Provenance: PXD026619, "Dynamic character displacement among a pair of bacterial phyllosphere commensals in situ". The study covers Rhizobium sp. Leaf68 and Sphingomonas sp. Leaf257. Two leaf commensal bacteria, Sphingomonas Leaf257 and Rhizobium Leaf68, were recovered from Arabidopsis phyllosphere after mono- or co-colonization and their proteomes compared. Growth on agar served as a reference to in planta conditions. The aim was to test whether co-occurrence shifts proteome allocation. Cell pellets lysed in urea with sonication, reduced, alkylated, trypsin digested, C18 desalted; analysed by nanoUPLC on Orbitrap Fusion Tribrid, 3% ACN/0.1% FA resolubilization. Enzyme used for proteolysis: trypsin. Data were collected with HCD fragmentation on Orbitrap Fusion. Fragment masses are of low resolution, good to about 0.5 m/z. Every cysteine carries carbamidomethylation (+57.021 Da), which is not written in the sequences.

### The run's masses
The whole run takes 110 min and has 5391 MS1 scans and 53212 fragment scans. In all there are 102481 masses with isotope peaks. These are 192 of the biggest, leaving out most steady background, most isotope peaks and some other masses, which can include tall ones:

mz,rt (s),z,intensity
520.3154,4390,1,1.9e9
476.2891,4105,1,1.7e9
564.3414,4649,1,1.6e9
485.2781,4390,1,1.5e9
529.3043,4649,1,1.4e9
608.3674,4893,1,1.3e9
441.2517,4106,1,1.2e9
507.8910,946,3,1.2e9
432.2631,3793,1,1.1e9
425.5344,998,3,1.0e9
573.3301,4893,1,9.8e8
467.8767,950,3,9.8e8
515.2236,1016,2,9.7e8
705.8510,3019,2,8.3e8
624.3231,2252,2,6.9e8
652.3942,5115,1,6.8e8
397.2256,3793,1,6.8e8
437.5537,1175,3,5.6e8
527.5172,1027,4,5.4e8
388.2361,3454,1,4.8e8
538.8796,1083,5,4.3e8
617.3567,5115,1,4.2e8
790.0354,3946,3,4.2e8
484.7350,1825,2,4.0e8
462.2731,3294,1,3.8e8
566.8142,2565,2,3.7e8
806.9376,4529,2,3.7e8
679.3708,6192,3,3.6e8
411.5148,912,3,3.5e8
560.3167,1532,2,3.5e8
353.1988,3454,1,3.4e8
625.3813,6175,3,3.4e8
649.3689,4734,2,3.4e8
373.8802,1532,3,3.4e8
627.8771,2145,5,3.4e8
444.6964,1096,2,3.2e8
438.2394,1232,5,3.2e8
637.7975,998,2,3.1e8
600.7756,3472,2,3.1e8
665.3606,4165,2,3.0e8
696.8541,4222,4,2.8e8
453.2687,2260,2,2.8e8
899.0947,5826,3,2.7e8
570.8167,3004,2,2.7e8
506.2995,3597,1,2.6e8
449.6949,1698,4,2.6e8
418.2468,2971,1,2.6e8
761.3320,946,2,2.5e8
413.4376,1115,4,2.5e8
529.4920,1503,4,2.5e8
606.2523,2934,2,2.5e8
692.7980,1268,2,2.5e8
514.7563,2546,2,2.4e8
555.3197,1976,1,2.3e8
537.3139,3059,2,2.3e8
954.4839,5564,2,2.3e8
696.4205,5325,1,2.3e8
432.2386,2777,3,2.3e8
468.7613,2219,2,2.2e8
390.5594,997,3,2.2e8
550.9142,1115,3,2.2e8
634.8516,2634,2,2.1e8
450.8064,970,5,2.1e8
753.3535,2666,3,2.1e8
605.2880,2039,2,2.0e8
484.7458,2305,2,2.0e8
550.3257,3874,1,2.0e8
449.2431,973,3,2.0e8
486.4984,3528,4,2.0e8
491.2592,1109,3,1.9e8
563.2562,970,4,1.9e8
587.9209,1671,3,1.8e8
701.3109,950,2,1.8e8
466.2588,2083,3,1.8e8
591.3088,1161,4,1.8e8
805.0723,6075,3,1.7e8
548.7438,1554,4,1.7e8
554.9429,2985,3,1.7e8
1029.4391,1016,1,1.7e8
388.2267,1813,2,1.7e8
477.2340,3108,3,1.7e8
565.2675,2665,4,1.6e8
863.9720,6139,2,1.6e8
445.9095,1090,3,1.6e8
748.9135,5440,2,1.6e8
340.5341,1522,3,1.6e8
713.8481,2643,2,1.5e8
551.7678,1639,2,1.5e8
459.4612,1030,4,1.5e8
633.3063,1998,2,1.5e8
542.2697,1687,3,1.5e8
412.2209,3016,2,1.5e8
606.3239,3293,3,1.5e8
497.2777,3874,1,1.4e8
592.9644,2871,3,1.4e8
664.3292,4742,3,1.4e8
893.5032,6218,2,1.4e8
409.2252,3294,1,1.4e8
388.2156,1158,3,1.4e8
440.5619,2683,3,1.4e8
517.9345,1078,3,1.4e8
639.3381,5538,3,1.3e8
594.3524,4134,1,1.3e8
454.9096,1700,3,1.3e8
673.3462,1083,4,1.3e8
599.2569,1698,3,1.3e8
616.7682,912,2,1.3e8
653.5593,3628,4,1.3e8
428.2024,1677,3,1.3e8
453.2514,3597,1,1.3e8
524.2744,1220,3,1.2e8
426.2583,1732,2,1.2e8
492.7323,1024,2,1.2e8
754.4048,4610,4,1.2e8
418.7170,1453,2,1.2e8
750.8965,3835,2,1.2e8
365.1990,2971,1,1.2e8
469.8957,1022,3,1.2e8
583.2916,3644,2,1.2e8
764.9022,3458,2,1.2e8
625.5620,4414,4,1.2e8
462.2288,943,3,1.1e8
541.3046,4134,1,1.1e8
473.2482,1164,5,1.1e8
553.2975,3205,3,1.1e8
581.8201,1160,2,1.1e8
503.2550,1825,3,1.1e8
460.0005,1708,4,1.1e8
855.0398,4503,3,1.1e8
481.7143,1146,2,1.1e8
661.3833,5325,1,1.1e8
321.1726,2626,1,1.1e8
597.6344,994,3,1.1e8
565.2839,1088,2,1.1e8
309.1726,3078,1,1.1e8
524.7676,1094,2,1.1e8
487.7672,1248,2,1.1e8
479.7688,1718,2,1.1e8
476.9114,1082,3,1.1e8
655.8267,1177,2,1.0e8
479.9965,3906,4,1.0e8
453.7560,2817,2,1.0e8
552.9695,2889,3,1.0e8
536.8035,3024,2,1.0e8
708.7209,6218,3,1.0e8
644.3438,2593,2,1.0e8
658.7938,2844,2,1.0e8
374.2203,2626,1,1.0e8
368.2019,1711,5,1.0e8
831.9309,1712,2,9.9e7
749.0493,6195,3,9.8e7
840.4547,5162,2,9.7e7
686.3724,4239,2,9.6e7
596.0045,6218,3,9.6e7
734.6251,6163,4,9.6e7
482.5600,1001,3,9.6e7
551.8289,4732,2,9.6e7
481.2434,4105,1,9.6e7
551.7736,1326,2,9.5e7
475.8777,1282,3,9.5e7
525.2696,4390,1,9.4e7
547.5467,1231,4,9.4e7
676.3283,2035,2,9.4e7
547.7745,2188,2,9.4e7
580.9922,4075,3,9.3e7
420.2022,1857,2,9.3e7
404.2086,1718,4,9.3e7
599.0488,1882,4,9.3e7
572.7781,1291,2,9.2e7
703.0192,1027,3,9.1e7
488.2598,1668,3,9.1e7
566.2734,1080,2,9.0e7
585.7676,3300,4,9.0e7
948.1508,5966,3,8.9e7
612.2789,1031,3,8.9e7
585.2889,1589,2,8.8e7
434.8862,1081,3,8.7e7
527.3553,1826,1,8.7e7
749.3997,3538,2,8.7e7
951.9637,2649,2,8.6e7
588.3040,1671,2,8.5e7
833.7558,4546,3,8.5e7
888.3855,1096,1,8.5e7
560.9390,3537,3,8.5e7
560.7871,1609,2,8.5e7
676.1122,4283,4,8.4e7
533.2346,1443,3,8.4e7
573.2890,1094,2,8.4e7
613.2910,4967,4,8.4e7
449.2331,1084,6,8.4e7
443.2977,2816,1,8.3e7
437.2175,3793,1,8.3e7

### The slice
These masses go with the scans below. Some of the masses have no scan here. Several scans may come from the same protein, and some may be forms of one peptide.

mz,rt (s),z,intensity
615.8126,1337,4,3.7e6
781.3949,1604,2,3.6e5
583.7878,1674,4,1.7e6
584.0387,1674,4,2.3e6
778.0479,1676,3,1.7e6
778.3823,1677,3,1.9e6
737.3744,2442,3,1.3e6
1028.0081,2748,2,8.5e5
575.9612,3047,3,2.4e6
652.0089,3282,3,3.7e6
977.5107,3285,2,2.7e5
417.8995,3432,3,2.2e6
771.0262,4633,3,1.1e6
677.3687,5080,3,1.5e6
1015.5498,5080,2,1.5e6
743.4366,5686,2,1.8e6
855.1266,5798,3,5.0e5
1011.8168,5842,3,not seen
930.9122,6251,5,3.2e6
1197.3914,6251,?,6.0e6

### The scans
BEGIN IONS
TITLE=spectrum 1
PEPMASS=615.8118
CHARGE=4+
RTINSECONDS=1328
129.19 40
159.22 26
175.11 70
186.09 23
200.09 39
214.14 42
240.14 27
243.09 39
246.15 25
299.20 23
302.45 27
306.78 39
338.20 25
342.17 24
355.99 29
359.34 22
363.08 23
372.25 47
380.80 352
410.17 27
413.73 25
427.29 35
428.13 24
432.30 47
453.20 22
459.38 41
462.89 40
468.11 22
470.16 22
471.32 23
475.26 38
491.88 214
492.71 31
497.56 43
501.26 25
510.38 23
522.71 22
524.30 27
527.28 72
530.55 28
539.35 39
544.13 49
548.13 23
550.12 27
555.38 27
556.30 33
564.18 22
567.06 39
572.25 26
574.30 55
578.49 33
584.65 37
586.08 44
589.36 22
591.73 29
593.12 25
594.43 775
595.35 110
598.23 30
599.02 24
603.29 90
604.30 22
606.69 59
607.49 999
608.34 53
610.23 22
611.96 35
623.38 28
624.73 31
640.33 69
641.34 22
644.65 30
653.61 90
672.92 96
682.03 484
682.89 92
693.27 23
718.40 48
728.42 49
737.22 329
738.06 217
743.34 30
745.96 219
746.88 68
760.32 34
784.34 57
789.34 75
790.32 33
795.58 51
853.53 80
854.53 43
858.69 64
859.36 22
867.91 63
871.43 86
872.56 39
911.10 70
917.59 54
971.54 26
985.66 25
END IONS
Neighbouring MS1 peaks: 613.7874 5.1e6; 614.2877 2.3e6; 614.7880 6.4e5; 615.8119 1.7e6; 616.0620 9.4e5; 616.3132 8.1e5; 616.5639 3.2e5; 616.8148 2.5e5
Peptide: KNVQGISGSVQGGTTEKADGAHYR
Confidence: very high
Runners-up: -
Protein: TonB-dependent receptor (N4G62_00160, A0ABU5LKI1, Sphingomonas sanguinis)
Peaks accounted for: 175.11 -> y1; 243.09 -> b2; 338.20 -> y2; 342.17 -> b3; 470.16 -> b4; 475.26 -> y3; 491.88 -> y14-18^3 or y14-17^3; 527.28 -> b5; 603.29 -> y5; 604.30 -> y5 isotope; 640.33 -> b6; 641.34 -> b6 isotope; 653.61 -> y12^2; 672.92 -> y13-18^2; 682.03 -> y13^2; 718.40 -> y6; 745.96 -> y14^2; 784.34 -> b8; 789.34 -> y7; 790.32 -> y7 isotope; 871.43 -> b9; 872.56 -> b9 isotope

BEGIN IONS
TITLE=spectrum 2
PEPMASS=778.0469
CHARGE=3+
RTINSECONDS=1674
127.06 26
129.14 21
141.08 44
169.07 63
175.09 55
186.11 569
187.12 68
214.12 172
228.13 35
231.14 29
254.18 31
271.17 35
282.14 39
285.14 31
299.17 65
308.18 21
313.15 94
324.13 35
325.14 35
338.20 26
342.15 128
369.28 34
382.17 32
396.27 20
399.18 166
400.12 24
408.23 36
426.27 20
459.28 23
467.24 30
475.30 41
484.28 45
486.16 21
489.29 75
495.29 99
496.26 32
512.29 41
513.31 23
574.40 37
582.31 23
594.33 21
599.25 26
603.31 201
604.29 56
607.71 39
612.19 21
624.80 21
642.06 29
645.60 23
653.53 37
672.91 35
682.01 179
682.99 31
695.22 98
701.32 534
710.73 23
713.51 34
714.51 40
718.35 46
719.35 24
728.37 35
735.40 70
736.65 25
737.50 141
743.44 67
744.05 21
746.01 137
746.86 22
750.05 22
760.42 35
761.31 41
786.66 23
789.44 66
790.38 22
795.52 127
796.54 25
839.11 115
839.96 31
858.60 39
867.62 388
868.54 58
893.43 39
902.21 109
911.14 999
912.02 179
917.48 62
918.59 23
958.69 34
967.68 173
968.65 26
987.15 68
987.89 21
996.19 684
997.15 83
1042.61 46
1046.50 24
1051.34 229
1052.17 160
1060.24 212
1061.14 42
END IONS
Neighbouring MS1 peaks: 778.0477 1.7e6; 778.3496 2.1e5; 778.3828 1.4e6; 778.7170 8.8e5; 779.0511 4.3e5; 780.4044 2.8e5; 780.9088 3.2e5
Against scan 1, the neutral mass is about 128.10 Da lighter. Recurring here: scan 1's y1, y2, y3, y5, y6, y7, y13^2 and y14^2. Moved by the same mass: that scan's b3 to 214.12 (b2 here), b4 to 342.15 (b3 here), b5 to 399.18 (b4 here), b6 to 512.29 (b5 here), b9 to 743.44 (b8 here).
Peptide: NVQGISGSVQGGTTEKADGAHYR
Confidence: very high
Runners-up: -
Protein: TonB-dependent receptor (N4G62_00160, A0ABU5LKI1, Sphingomonas sanguinis)
Peaks accounted for: 175.09 -> y1; 186.11 -> a2; 214.12 -> b2; 338.20 -> y2; 342.15 -> b3; 399.18 -> b4; 400.12 -> b4 isotope; 475.30 -> y3; 495.29 -> b5-17; 496.26 -> b5-17 isotope; 512.29 -> b5; 599.25 -> b6; 603.31 -> y5; 604.29 -> y5 isotope; 682.01 -> y13^2; 701.32 -> y6-17 or y21-18^3; 718.35 -> y6; 719.35 -> y6 isotope; 743.44 -> b8; 746.01 -> y14^2; 789.44 -> y7; 790.38 -> y7 isotope; 795.52 -> y15^2; 839.11 -> y16^2; 867.62 -> y17^2; 902.21 -> y18-18^2; 911.14 -> y18^2; 917.48 -> y8; 918.59 -> y8 isotope; 967.68 -> y19^2; 996.19 -> y20^2; 1046.50 -> y9; 1060.24 -> y21^2

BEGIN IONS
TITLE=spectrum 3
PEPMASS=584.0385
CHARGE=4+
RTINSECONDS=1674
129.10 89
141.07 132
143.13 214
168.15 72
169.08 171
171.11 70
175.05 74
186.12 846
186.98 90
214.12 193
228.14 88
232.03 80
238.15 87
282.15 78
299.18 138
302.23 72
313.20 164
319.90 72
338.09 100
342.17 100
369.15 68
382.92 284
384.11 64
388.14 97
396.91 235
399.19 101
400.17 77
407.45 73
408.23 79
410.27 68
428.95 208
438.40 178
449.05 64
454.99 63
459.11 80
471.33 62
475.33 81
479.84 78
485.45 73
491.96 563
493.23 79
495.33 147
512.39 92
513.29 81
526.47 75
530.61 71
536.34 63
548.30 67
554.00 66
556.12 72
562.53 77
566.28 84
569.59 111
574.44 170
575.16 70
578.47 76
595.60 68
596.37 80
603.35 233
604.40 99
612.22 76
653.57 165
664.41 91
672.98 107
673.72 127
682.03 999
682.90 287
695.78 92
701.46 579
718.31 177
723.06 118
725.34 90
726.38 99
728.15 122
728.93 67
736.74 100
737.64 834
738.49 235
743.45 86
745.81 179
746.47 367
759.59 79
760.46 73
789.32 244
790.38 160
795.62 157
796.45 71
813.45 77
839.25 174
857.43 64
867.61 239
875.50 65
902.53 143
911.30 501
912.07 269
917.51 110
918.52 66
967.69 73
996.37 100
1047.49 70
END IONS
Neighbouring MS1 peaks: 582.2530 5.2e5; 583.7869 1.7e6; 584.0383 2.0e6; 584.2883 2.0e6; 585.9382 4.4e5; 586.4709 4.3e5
Peptide: NVQGISGSVQGGTTEKADGAHYR picked at isotope +1
Confidence: very high
Runners-up: -
Protein: TonB-dependent receptor (N4G62_00160, A0ABU5LKI1, Sphingomonas sanguinis)
Peaks accounted for: 175.05 -> y1; 186.12 -> a2; 214.12 -> b2; 238.15 -> y3^2; 338.09 -> y2; 342.17 -> b3; 399.19 -> b4; 475.33 -> y3; 495.33 -> b5-17; 512.39 -> b5; 574.44 -> y10^2; 603.35 -> y5; 604.40 -> y5 isotope; 653.57 -> y12^2; 682.03 -> y13^2; 718.31 -> y6; 725.34 -> b8-18; 726.38 -> b8-17; 743.45 -> b8; 745.81 -> y14^2; 789.32 -> y7; 790.38 -> y7 isotope; 795.62 -> y15^2; 839.25 -> y16^2; 867.61 -> y17^2; 911.30 -> y18^2; 917.51 -> y8; 918.52 -> y8 isotope; 967.69 -> y19^2; 996.37 -> y20^2

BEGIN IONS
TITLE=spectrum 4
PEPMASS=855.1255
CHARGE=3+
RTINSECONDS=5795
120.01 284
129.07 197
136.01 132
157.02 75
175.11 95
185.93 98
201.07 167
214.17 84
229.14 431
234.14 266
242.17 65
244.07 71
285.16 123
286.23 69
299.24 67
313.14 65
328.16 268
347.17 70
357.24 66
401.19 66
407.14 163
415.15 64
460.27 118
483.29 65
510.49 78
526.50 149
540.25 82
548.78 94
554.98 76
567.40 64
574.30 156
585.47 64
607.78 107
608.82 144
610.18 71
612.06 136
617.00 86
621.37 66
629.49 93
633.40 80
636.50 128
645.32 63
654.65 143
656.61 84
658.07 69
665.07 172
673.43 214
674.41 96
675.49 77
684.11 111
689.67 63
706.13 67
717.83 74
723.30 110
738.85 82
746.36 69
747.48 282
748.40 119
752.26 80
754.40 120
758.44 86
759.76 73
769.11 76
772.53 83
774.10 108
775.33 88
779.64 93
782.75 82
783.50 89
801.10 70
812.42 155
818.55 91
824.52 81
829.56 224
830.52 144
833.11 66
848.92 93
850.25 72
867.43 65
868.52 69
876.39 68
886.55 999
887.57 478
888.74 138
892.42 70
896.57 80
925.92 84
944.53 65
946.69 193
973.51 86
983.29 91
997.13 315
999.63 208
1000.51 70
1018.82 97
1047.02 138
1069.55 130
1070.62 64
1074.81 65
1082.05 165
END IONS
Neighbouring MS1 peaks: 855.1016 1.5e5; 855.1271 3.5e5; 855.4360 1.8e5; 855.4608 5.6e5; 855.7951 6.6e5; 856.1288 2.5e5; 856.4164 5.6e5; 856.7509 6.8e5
Peptide: VEVLKDGASSTYGADAIGGVVNLISK
Confidence: very high
Runners-up: -
Protein: TonB-dependent receptor (N4G62_00160, A0ABU5LKI1, Sphingomonas sanguinis)
Peaks accounted for: 129.07 -> y1-18; 136.01 -> immonium Y; 201.07 -> a2; 229.14 -> b2; 234.14 -> y2; 285.16 -> b5^2; 328.16 -> b3; 347.17 -> y3; 460.27 -> y4; 574.30 -> y5; 654.65 -> b13^2; 673.43 -> y6; 674.41 -> y6 isotope; 747.48 -> b15^2; 772.53 -> y7; 812.42 -> b8; 829.56 -> y8; 830.52 -> y8 isotope; 833.11 -> y17^2; 876.39 -> y18^2; 886.55 -> y9; 887.57 -> y9 isotope; 896.57 -> b19^2; 999.63 -> y10; 1000.51 -> y10 isotope; 1069.55 -> b11-18

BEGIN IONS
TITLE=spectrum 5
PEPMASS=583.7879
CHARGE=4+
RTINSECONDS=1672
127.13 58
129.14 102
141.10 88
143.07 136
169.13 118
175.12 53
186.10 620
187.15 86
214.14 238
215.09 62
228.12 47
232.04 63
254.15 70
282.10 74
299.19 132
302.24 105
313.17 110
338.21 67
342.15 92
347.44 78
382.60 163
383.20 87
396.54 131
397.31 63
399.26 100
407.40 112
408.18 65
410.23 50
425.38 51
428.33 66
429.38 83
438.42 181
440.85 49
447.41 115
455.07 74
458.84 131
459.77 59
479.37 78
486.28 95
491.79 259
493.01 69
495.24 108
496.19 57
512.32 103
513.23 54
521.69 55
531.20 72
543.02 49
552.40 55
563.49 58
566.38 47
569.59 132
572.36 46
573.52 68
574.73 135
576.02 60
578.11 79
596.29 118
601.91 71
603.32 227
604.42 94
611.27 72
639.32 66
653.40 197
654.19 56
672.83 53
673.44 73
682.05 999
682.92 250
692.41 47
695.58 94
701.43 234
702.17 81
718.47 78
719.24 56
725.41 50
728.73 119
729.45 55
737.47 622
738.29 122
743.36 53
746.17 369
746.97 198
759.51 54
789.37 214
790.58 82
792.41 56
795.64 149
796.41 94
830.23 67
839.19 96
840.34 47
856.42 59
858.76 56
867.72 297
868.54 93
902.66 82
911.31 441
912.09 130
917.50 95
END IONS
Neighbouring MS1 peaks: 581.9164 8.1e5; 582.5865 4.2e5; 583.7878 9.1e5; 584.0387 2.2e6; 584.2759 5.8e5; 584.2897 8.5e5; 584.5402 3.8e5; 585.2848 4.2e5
Same neutral mass as scan 2, in a different charge state and at about the same time. Shared peaks include that scan's y7, y8, y13^2, y14^2, y15^2, y16^2, y17^2 and y18^2.
Peptide: NVQGISGSVQGGTTEKADGAHYR
Confidence: very high
Runners-up: -
Protein: TonB-dependent receptor (N4G62_00160, A0ABU5LKI1, Sphingomonas sanguinis)
Peaks accounted for: 175.12 -> y1; 186.10 -> a2; 214.14 -> b2; 302.24 -> y5^2; 338.21 -> y2; 342.15 -> b3; 399.26 -> b4; 495.24 -> b5-17; 512.32 -> b5; 603.32 -> y5; 604.42 -> y5 isotope; 653.40 -> y12^2; 682.05 -> y13^2; 718.47 -> y6; 725.41 -> b8-18; 743.36 -> b8; 746.17 -> y14^2; 789.37 -> y7; 795.64 -> y15^2; 839.19 -> y16^2; 867.72 -> y17^2; 911.31 -> y18^2; 917.50 -> y8

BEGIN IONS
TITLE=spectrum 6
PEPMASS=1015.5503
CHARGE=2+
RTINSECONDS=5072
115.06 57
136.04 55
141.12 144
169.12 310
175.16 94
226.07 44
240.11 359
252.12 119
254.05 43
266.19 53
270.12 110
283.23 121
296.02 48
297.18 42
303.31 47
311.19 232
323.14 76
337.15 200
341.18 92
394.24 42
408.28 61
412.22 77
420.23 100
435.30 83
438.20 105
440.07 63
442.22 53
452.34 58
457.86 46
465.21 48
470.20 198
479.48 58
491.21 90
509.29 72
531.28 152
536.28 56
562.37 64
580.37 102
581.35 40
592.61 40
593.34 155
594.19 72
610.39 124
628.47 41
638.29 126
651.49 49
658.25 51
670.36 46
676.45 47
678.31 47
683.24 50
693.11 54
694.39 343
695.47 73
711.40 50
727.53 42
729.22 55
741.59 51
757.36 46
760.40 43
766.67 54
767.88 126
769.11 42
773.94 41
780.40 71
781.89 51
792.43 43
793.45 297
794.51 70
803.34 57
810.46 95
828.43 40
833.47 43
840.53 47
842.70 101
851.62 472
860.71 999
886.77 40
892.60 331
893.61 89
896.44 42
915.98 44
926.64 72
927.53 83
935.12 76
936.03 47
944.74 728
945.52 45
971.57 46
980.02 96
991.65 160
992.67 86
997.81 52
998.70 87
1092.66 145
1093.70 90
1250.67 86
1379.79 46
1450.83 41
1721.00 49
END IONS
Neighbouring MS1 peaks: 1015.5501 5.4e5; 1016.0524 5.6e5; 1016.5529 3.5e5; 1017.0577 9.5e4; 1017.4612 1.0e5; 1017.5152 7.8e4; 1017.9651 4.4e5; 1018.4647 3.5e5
Peptide: AAPAPATAEGTTVVVTGTLFR
Confidence: very high
Runners-up: -
Protein: a variant or close relative of TonB-dependent receptor (N4G62_00160, A0ABU5LKI1, Sphingomonas sanguinis)
Peaks accounted for: 115.06 -> a2; 175.16 -> y1; 240.11 -> b3; 283.23 -> a4; 311.19 -> b4; 408.28 -> b5; 435.30 -> y3; 536.28 -> y4; 562.37 -> b7-18; 580.37 -> b7; 581.35 -> b7 isotope; 593.34 -> y5; 594.19 -> y5 isotope; 651.49 -> b8; 676.45 -> y6-18; 694.39 -> y6; 695.47 -> y6 isotope; 780.40 -> b9; 793.45 -> y7; 794.51 -> y7 isotope; 851.62 -> y17-18^2; 860.71 -> y17^2; 892.60 -> y8; 893.61 -> y8 isotope; 944.74 -> y19^2; 980.02 -> y20^2; 991.65 -> y9; 992.67 -> y9 isotope; 1092.66 -> y10; 1093.70 -> y10 isotope; 1250.67 -> y12; 1379.79 -> y13; 1450.83 -> y14

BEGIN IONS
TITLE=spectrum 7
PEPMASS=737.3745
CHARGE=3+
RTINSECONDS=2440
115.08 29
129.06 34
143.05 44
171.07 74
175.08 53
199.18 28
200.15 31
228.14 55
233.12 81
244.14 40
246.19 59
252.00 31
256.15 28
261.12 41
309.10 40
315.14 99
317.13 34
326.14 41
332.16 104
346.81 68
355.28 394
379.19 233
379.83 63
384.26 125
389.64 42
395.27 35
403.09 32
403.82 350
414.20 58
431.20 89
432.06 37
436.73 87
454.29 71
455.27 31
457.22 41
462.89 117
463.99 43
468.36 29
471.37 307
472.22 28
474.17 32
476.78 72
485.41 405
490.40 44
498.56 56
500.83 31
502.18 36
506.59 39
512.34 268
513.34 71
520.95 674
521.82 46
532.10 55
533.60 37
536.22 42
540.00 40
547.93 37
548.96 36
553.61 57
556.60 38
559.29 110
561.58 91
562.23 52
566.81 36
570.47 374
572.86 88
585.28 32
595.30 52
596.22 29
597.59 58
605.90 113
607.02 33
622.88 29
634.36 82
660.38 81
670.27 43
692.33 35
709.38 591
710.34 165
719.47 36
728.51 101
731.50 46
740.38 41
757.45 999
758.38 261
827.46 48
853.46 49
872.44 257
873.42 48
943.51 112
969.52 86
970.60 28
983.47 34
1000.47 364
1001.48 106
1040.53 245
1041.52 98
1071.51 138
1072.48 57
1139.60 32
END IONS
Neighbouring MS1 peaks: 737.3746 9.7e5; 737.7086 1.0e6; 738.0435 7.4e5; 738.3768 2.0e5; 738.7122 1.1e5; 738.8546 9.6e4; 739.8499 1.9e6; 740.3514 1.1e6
Peptide: RLNPNNPYAVAGADPTQNAAR
Confidence: very high
Runners-up: -
Protein: TonB-dependent receptor (N4G62_00160, A0ABU5LKI1, Sphingomonas sanguinis)
Peaks accounted for: 175.08 -> y1; 228.14 -> y2-18; 246.19 -> y2; 317.13 -> y3; 355.28 -> b6^2; 379.19 -> y7^2; 384.26 -> b3; 403.82 -> b7^2; 414.20 -> y4-17; 431.20 -> y4; 436.73 -> y8^2; 485.41 -> b8^2; 500.83 -> y10^2; 520.95 -> b9^2; 536.22 -> y11^2; 559.29 -> y5; 561.58 -> b10-18^2; 570.47 -> b10^2; 595.30 -> b5; 605.90 -> b11^2; 634.36 -> b12^2; 660.38 -> y6; 692.33 -> b6-17; 709.38 -> b6; 710.34 -> b6 isotope; 740.38 -> y7-17; 757.45 -> y7; 758.38 -> y7 isotope; 872.44 -> y8; 873.42 -> y8 isotope; 943.51 -> y9; 969.52 -> b8; 970.60 -> b8 isotope; 1000.47 -> y10; 1001.48 -> y10 isotope; 1040.53 -> b9; 1041.52 -> b9 isotope; 1071.51 -> y11; 1072.48 -> y11 isotope; 1139.60 -> b10

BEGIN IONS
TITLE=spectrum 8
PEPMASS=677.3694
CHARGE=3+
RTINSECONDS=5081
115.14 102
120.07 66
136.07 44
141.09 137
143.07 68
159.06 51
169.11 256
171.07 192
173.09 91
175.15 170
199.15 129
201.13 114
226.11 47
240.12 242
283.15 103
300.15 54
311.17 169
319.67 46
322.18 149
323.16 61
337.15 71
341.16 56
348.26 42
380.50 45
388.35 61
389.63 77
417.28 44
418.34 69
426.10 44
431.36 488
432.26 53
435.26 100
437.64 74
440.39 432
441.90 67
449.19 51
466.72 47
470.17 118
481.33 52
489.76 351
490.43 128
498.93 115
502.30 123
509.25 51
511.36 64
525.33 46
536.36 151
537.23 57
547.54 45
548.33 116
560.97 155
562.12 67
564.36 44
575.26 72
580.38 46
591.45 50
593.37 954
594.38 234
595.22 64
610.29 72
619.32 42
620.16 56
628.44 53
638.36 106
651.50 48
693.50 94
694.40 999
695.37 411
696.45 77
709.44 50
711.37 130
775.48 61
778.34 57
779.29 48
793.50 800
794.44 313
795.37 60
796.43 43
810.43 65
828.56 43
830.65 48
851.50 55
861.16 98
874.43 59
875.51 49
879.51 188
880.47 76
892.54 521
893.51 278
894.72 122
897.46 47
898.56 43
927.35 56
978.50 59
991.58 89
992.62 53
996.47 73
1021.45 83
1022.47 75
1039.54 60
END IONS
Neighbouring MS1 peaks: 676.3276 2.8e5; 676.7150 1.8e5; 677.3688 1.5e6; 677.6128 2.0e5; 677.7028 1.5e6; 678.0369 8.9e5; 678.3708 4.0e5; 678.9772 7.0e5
Same neutral mass as scan 6, in a different charge state and at about the same time. Shared peaks include scan 6's y1, y3, y4, y5, y6, y7, y8 and y9.
Peptide: AAPAPATAEGTTVVVTGTLFR
Confidence: very high
Runners-up: -
Protein: a variant or close relative of TonB-dependent receptor (N4G62_00160, A0ABU5LKI1, Sphingomonas sanguinis)
Peaks accounted for: 115.14 -> a2; 120.07 -> immonium F; 143.07 -> b2; 175.15 -> y1; 240.12 -> b3; 283.15 -> a4; 311.17 -> b4; 322.18 -> y2; 417.28 -> y3-18; 435.26 -> y3; 470.17 -> b11^2; 536.36 -> y4; 537.23 -> y4 isotope; 560.97 -> b13-18^2; 580.38 -> b7; 593.37 -> y5; 594.38 -> y5 isotope; 651.50 -> b8; 694.40 -> y6; 695.37 -> y6 isotope; 775.48 -> y7-18; 793.50 -> y7; 794.44 -> y7 isotope; 892.54 -> y8; 893.51 -> y8 isotope; 991.58 -> y9; 992.62 -> y9 isotope; 1039.54 -> b12

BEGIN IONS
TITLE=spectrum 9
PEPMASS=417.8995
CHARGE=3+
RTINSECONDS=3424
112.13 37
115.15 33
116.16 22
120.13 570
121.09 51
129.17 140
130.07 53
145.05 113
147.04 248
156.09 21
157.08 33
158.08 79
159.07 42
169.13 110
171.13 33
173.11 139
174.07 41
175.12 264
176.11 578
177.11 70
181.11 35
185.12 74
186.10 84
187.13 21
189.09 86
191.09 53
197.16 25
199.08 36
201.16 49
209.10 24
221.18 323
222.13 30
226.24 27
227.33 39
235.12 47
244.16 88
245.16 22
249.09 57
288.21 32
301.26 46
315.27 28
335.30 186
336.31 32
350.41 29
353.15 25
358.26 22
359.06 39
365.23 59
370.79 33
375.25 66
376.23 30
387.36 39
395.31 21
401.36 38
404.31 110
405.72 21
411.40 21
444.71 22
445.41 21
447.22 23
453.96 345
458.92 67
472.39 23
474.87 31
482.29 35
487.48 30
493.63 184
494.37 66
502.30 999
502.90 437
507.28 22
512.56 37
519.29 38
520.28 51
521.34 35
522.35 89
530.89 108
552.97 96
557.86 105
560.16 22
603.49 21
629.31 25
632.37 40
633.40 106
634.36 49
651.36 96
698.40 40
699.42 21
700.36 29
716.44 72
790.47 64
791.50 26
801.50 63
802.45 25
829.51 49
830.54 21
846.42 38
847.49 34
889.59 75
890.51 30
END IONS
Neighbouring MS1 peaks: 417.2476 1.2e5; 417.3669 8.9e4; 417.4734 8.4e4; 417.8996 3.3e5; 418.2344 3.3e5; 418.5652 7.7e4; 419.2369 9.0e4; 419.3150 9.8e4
Peptide: FTPVREFSLR
Confidence: very high
Runners-up: -
Protein: a variant or close relative of TonB-dependent receptor (N4G62_00160, A0ABU5LKI1, Sphingomonas sanguinis)
Peaks accounted for: 120.13 -> immonium F; 175.12 -> y1; 221.18 -> a2; 249.09 -> b2; 288.21 -> y2; 335.30 -> y8^3; 375.25 -> y3; 404.31 -> y6^2; 453.96 -> y7^2; 502.30 -> y8^2; 522.35 -> y4; 552.97 -> y9^2; 633.40 -> y5-18; 634.36 -> y5-18 isotope; 651.36 -> y5

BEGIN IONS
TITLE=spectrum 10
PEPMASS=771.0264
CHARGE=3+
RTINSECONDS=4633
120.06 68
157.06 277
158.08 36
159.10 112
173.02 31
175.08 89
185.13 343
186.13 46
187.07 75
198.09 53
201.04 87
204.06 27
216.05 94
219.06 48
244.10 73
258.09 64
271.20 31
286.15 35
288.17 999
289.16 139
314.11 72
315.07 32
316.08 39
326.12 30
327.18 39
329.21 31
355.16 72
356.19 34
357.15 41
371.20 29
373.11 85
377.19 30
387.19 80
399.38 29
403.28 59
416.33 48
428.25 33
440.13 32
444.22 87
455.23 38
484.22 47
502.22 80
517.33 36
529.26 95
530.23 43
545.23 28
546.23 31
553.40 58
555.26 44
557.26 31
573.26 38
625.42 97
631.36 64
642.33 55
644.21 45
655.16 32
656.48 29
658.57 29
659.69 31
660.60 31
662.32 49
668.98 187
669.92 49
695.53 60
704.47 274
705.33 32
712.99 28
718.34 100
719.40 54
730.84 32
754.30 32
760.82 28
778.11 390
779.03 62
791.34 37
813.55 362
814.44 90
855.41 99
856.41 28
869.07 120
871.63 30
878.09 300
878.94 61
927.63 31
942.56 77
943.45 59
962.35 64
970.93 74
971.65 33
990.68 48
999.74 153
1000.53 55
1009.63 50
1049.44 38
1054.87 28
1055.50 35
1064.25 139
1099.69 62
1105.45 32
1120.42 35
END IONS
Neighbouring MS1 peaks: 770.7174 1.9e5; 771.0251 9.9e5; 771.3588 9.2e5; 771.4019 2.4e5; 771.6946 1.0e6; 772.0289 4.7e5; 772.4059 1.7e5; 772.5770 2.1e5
Peptide: IAEGWEAFASGSYSHSEVDIR
Confidence: low
Runners-up: LAEGWEAFASGSYSHSEVDIR [low]
Mass alone cannot separate the I and L versions.
Protein: TonB-dependent receptor (N4G62_00160, A0ABU5LKI1, Sphingomonas sanguinis)
Peaks accounted for (top candidate): 120.06 -> immonium F; 157.06 -> a2 or y1-18; 159.10 -> immonium W; 175.08 -> y1; 185.13 -> b2; 286.15 -> a3; 288.17 -> y2; 314.11 -> b3; 371.20 -> b4; 403.28 -> y3; 484.22 -> y4-18; 502.22 -> y4; 529.26 -> a5; 557.26 -> b5; 625.42 -> y11^2; 631.36 -> y5; 668.98 -> y12^2; 704.47 -> y13^2; 718.34 -> y6; 719.40 -> y6 isotope; 778.11 -> y14^2; 813.55 -> y15^2; 855.41 -> y7; 856.41 -> y7 isotope; 869.07 -> y16-18^2; 878.09 -> y16^2; 970.93 -> y17^2; 999.74 -> y18^2; 1064.25 -> y19^2; 1105.45 -> y9

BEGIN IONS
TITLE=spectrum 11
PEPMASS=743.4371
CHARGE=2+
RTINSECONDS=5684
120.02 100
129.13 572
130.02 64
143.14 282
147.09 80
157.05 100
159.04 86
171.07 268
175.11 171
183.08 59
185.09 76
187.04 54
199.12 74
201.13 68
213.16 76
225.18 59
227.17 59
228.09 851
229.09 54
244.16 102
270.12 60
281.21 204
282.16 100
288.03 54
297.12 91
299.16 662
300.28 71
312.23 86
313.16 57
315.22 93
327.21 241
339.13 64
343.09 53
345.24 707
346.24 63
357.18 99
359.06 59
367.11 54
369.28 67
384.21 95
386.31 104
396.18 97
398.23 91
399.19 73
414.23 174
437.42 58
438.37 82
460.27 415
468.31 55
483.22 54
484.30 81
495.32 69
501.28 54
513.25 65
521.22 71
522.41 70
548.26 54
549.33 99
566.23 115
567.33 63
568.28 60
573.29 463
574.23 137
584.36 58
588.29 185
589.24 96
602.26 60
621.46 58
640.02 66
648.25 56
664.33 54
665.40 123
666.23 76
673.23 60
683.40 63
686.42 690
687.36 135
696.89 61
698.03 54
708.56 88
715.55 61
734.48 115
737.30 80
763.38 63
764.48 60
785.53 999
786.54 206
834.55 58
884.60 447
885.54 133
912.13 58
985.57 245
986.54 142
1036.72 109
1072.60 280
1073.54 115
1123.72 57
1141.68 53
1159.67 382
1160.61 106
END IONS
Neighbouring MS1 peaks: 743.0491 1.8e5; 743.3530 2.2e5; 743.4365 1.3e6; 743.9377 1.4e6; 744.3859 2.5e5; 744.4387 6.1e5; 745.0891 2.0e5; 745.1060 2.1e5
Peptide: GLGVSSTVVLIDGLR
Confidence: very high
Runners-up: -
Protein: TonB-dependent receptor (N4G62_00160, A0ABU5LKI1, Sphingomonas sanguinis)
Peaks accounted for: 143.14 -> a2; 157.05 -> y1-18; 171.07 -> b2; 175.11 -> y1; 228.09 -> b3; 270.12 -> y2-18; 299.16 -> a4; 327.21 -> b4; 345.24 -> y3; 386.31 -> a5; 396.18 -> b5-18; 414.23 -> b5; 460.27 -> y4; 483.22 -> b6-18; 501.28 -> b6; 573.29 -> y5; 574.23 -> y5 isotope; 584.36 -> b7-18; 602.26 -> b7; 683.40 -> b8-18; 686.42 -> y6; 687.36 -> y6 isotope; 734.48 -> precursor-18^2; 785.53 -> y7; 786.54 -> y7 isotope; 884.60 -> y8; 885.54 -> y8 isotope; 985.57 -> y9; 986.54 -> y9 isotope; 1072.60 -> y10; 1073.54 -> y10 isotope; 1123.72 -> b12-18; 1159.67 -> y11; 1160.61 -> y11 isotope

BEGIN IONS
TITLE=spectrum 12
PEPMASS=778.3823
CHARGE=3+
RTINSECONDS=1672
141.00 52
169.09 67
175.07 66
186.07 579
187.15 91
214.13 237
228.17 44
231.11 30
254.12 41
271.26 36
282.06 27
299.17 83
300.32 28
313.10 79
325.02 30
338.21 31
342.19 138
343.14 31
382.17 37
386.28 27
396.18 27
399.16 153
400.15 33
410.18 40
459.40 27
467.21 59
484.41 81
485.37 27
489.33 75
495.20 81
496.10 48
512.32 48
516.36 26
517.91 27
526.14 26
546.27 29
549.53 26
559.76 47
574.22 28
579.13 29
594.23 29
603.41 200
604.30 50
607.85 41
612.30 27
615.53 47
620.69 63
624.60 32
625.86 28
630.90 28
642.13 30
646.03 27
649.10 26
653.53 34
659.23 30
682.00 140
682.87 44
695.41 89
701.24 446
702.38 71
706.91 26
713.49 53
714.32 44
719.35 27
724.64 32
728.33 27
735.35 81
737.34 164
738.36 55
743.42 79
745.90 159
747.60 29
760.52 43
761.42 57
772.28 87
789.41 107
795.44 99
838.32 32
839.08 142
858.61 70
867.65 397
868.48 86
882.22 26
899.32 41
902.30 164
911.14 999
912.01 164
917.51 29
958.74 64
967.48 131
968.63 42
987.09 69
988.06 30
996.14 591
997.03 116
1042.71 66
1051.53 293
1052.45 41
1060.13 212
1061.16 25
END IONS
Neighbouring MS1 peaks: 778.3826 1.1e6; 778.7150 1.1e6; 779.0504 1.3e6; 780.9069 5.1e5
Peptide: NVQGISGSVQGGTTEKADGAHYR picked at isotope +1
Confidence: very high
Runners-up: -
Protein: TonB-dependent receptor (N4G62_00160, A0ABU5LKI1, Sphingomonas sanguinis)
Peaks accounted for: 175.07 -> y1; 186.07 -> a2; 214.13 -> b2; 338.21 -> y2; 342.19 -> b3; 382.17 -> b4-17; 399.16 -> b4; 400.15 -> b4 isotope; 495.20 -> b5-17; 512.32 -> b5; 546.27 -> y4; 603.41 -> y5; 604.30 -> y5 isotope; 682.00 -> y13^2; 701.24 -> y6-17 or y21-18^3; 737.34 -> y14-17^2 or y14-18^2; 743.42 -> b8; 745.90 -> y14^2; 789.41 -> y7; 795.44 -> y15^2; 839.08 -> y16^2; 867.65 -> y17^2; 911.14 -> y18^2; 917.51 -> y8; 967.48 -> y19^2; 996.14 -> y20^2; 1060.13 -> y21^2

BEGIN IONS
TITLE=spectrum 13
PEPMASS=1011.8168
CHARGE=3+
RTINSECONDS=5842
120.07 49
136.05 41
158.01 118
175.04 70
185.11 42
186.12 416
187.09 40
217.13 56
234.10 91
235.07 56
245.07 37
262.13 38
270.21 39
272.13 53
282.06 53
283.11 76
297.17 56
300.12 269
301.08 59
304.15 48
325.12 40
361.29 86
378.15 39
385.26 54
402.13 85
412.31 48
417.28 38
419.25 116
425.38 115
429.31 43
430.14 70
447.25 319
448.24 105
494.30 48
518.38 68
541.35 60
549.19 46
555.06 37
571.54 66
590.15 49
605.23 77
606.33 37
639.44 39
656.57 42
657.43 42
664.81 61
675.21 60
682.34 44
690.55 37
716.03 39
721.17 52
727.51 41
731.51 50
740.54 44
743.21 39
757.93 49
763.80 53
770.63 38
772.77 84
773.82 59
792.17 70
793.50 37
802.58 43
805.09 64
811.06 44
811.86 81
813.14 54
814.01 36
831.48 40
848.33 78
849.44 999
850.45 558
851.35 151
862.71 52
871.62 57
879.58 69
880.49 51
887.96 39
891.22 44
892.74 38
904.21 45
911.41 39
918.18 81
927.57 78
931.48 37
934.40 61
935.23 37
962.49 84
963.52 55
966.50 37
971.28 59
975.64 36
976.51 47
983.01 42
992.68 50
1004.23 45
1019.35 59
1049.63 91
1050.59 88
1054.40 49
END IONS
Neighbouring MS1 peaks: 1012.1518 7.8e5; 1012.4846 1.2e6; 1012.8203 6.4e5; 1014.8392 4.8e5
Peptide: NANFPLNDDGHNAYVDLNSIPFSTIER
Confidence: very high
Runners-up: -
Protein: TonB-dependent receptor (N4G62_00160, A0ABU5LKI1, Sphingomonas sanguinis)
Peaks accounted for: 120.07 -> immonium F; 136.05 -> immonium Y; 158.01 -> a2 or y1-17; 175.04 -> y1; 186.12 -> b2; 272.13 -> a3; 283.11 -> b3-17; 300.12 -> b3; 304.15 -> y2; 417.28 -> y3; 419.25 -> a4; 425.38 -> y7^2; 430.14 -> b4-17; 447.25 -> b4; 448.24 -> b4 isotope; 518.38 -> y4; 605.23 -> y5; 606.33 -> y5 isotope; 772.77 -> b14^2; 849.44 -> y7; 850.45 -> y7 isotope; 962.49 -> y8; 963.52 -> y8 isotope; 1049.63 -> y9

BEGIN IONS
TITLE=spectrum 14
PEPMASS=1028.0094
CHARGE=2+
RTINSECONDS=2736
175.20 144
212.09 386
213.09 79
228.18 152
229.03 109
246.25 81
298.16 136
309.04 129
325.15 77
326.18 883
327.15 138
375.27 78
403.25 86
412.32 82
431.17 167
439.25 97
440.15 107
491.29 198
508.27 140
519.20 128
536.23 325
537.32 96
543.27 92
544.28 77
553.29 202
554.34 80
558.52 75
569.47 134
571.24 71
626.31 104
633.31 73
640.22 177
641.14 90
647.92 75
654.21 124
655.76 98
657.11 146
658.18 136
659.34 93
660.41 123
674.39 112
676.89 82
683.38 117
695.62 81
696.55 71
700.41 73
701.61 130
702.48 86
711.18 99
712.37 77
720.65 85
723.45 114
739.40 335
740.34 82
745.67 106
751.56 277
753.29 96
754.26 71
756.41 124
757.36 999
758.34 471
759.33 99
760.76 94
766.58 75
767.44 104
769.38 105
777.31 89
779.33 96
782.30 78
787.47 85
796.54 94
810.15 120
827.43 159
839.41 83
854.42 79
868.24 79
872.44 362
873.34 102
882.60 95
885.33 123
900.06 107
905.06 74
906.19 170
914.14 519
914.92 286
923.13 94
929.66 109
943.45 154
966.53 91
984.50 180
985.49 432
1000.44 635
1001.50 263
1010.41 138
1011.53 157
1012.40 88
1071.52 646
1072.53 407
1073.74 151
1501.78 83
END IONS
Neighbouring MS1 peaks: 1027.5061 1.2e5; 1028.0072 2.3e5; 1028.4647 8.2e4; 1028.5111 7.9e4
Peptide: LNPNNPYAVAGADPTQNAAR picked at isotope +1
Confidence: low
Runners-up: LNPN(+0.98)NPYAVAGADPTQNAAR [very low]; LNPNN(+0.98)PYAVAGADPTQNAAR [very low]
The 1 Da shift has two readings: isotope or deamidation.
Protein: TonB-dependent receptor (N4G62_00160, A0ABU5LKI1, Sphingomonas sanguinis)
Peaks accounted for (top candidate): 175.20 -> y1; 228.18 -> b2 or y2-18; 246.25 -> y2; 325.15 -> b3; 431.17 -> y4; 439.25 -> b4; 536.23 -> b5-17 or y11^2; 553.29 -> b5; 554.34 -> b5 isotope; 633.31 -> b6-17; 660.41 -> y6; 739.40 -> y7-18; 751.56 -> y15^2; 757.36 -> y7; 758.34 -> y7 isotope; 854.42 -> y8-18; 872.44 -> y8; 873.34 -> y8 isotope; 914.14 -> y18^2; 943.45 -> y9; 966.53 -> b9-17; 1000.44 -> y10; 1001.50 -> y10 isotope; 1071.52 -> y11; 1072.53 -> y11 isotope; 1501.78 -> y15

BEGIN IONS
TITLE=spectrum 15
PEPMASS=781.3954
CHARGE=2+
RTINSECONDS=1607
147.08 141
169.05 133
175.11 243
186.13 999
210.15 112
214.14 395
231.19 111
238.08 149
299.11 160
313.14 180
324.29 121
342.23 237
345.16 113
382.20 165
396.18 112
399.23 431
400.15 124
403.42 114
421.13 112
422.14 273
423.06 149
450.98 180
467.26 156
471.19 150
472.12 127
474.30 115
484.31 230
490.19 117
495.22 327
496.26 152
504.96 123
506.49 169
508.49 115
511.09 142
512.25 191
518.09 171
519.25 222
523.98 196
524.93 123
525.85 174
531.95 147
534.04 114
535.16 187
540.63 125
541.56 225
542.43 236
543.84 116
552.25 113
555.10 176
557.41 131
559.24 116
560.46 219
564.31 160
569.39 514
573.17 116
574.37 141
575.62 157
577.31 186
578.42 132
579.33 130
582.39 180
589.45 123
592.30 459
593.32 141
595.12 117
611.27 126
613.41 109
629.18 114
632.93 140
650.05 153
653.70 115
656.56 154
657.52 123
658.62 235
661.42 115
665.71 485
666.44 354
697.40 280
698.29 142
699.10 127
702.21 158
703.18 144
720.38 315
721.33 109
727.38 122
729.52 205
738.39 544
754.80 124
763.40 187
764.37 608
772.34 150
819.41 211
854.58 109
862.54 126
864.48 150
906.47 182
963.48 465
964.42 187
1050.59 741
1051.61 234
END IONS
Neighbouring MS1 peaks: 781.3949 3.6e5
Against scan 2, this peptide measures about 770.34 Da lighter. Recurring here: that scan's b2, b3, b4 and b5. Shifted by that mass: scan 2's y8 to 147.08 (y1 here).
Peptide: NVQGISGSVQGGTTEK
Confidence: very high
Runners-up: -
Protein: TonB-dependent receptor (N4G62_00160, A0ABU5LKI1, Sphingomonas sanguinis)
Peaks accounted for: 147.08 -> y1; 186.13 -> a2; 214.14 -> b2; 324.29 -> b3-18; 342.23 -> b3; 382.20 -> b4-17; 399.23 -> b4; 400.15 -> b4 isotope; 484.31 -> a5; 495.22 -> b5-17; 512.25 -> b5; 582.39 -> b6-17 or y12^2; 592.30 -> y6; 593.32 -> y6 isotope; 720.38 -> y7; 721.33 -> y7 isotope; 772.34 -> precursor-18^2; 819.41 -> y8; 906.47 -> y9; 963.48 -> y10; 964.42 -> y10 isotope; 1050.59 -> y11; 1051.61 -> y11 isotope

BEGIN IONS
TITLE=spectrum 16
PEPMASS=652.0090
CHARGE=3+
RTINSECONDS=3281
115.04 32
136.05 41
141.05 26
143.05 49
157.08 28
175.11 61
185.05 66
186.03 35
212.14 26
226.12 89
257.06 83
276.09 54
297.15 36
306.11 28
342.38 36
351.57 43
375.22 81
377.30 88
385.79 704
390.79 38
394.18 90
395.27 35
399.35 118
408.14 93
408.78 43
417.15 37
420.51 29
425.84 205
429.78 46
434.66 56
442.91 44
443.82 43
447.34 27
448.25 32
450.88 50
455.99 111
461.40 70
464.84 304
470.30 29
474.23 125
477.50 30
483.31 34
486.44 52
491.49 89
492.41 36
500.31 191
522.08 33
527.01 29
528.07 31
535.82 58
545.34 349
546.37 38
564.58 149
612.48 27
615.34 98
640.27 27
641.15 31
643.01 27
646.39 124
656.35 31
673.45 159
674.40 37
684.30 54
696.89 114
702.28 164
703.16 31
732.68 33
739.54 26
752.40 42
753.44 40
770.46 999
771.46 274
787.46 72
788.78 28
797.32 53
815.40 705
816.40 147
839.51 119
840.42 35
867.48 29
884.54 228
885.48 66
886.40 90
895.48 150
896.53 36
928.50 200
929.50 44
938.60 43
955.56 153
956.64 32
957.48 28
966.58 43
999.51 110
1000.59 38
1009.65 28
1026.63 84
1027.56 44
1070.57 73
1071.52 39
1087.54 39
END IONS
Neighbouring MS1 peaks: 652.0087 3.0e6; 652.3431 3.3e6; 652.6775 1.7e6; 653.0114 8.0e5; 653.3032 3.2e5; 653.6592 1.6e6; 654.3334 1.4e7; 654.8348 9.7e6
Peptide: NRNDDSLLAANPQAVVTR
Confidence: very high
Runners-up: -
Protein: TonB-dependent receptor (N4G62_00160, A0ABU5LKI1, Sphingomonas sanguinis)
Peaks accounted for: 175.11 -> y1; 375.22 -> y3; 385.79 -> y7^2; 408.14 -> b7^2; 464.84 -> b8^2; 474.23 -> y4; 491.49 -> b9-18^2; 500.31 -> b4 or b9^2; 535.82 -> b10^2; 545.34 -> y5; 546.37 -> y5 isotope; 615.34 -> b5; 646.39 -> precursor-18^3; 656.35 -> y6-17; 673.45 -> y6; 674.40 -> y6 isotope; 684.30 -> b6-18; 702.28 -> b6; 703.16 -> b6 isotope; 770.46 -> y7; 771.46 -> y7 isotope; 815.40 -> b7; 816.40 -> b7 isotope; 867.48 -> y8-17; 884.54 -> y8; 885.48 -> y8 isotope; 928.50 -> b8; 929.50 -> b8 isotope; 955.56 -> y9; 956.64 -> y9 isotope; 999.51 -> b9; 1000.59 -> b9 isotope; 1026.63 -> y10; 1027.56 -> y10 isotope; 1070.57 -> b10; 1071.52 -> b10 isotope

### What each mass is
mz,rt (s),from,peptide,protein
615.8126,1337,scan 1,KNVQGISGSVQGGTTEKADGAHYR,TonB-dependent receptor (A0ABU5LKI1)
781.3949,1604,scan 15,NVQGISGSVQGGTTEK,TonB-dependent receptor (A0ABU5LKI1)
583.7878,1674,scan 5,NVQGISGSVQGGTTEKADGAHYR,TonB-dependent receptor (A0ABU5LKI1)
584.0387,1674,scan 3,NVQGISGSVQGGTTEKADGAHYR picked at isotope +1,TonB-dependent receptor (A0ABU5LKI1)
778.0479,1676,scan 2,NVQGISGSVQGGTTEKADGAHYR,TonB-dependent receptor (A0ABU5LKI1)
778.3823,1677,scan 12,NVQGISGSVQGGTTEKADGAHYR picked at isotope +1,TonB-dependent receptor (A0ABU5LKI1)
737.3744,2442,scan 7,RLNPNNPYAVAGADPTQNAAR,TonB-dependent receptor (A0ABU5LKI1)
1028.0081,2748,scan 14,LNPNNPYAVAGADPTQNAAR picked at isotope +1 (uncertain),TonB-dependent receptor (A0ABU5LKI1)
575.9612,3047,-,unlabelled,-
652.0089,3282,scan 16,NRNDDSLLAANPQAVVTR,TonB-dependent receptor (A0ABU5LKI1)
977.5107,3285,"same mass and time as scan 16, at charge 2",NRNDDSLLAANPQAVVTR,TonB-dependent receptor (A0ABU5LKI1)
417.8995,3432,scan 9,FTPVREFSLR,a variant or close relative of TonB-dependent receptor (A0ABU5LKI1)
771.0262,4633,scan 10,IAEGWEAFASGSYSHSEVDIR (I or L uncertain),TonB-dependent receptor (A0ABU5LKI1)
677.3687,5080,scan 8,AAPAPATAEGTTVVVTGTLFR,a variant or close relative of TonB-dependent receptor (A0ABU5LKI1)
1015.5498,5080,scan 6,AAPAPATAEGTTVVVTGTLFR,a variant or close relative of TonB-dependent receptor (A0ABU5LKI1)
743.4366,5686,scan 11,GLGVSSTVVLIDGLR,TonB-dependent receptor (A0ABU5LKI1)
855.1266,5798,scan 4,VEVLKDGASSTYGADAIGGVVNLISK,TonB-dependent receptor (A0ABU5LKI1)
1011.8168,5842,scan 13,NANFPLNDDGHNAYVDLNSIPFSTIER,TonB-dependent receptor (A0ABU5LKI1)
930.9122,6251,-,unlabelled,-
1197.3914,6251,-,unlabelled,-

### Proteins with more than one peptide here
- Scans 1, 2, 3, 4, 5, 6, 7, 8, 9, 10, 11, 12, 13, 14, 15 and 16: 12 peptides of TonB-dependent receptor (N4G62_00160, A0ABU5LKI1, Sphingomonas sanguinis) or of its close relatives.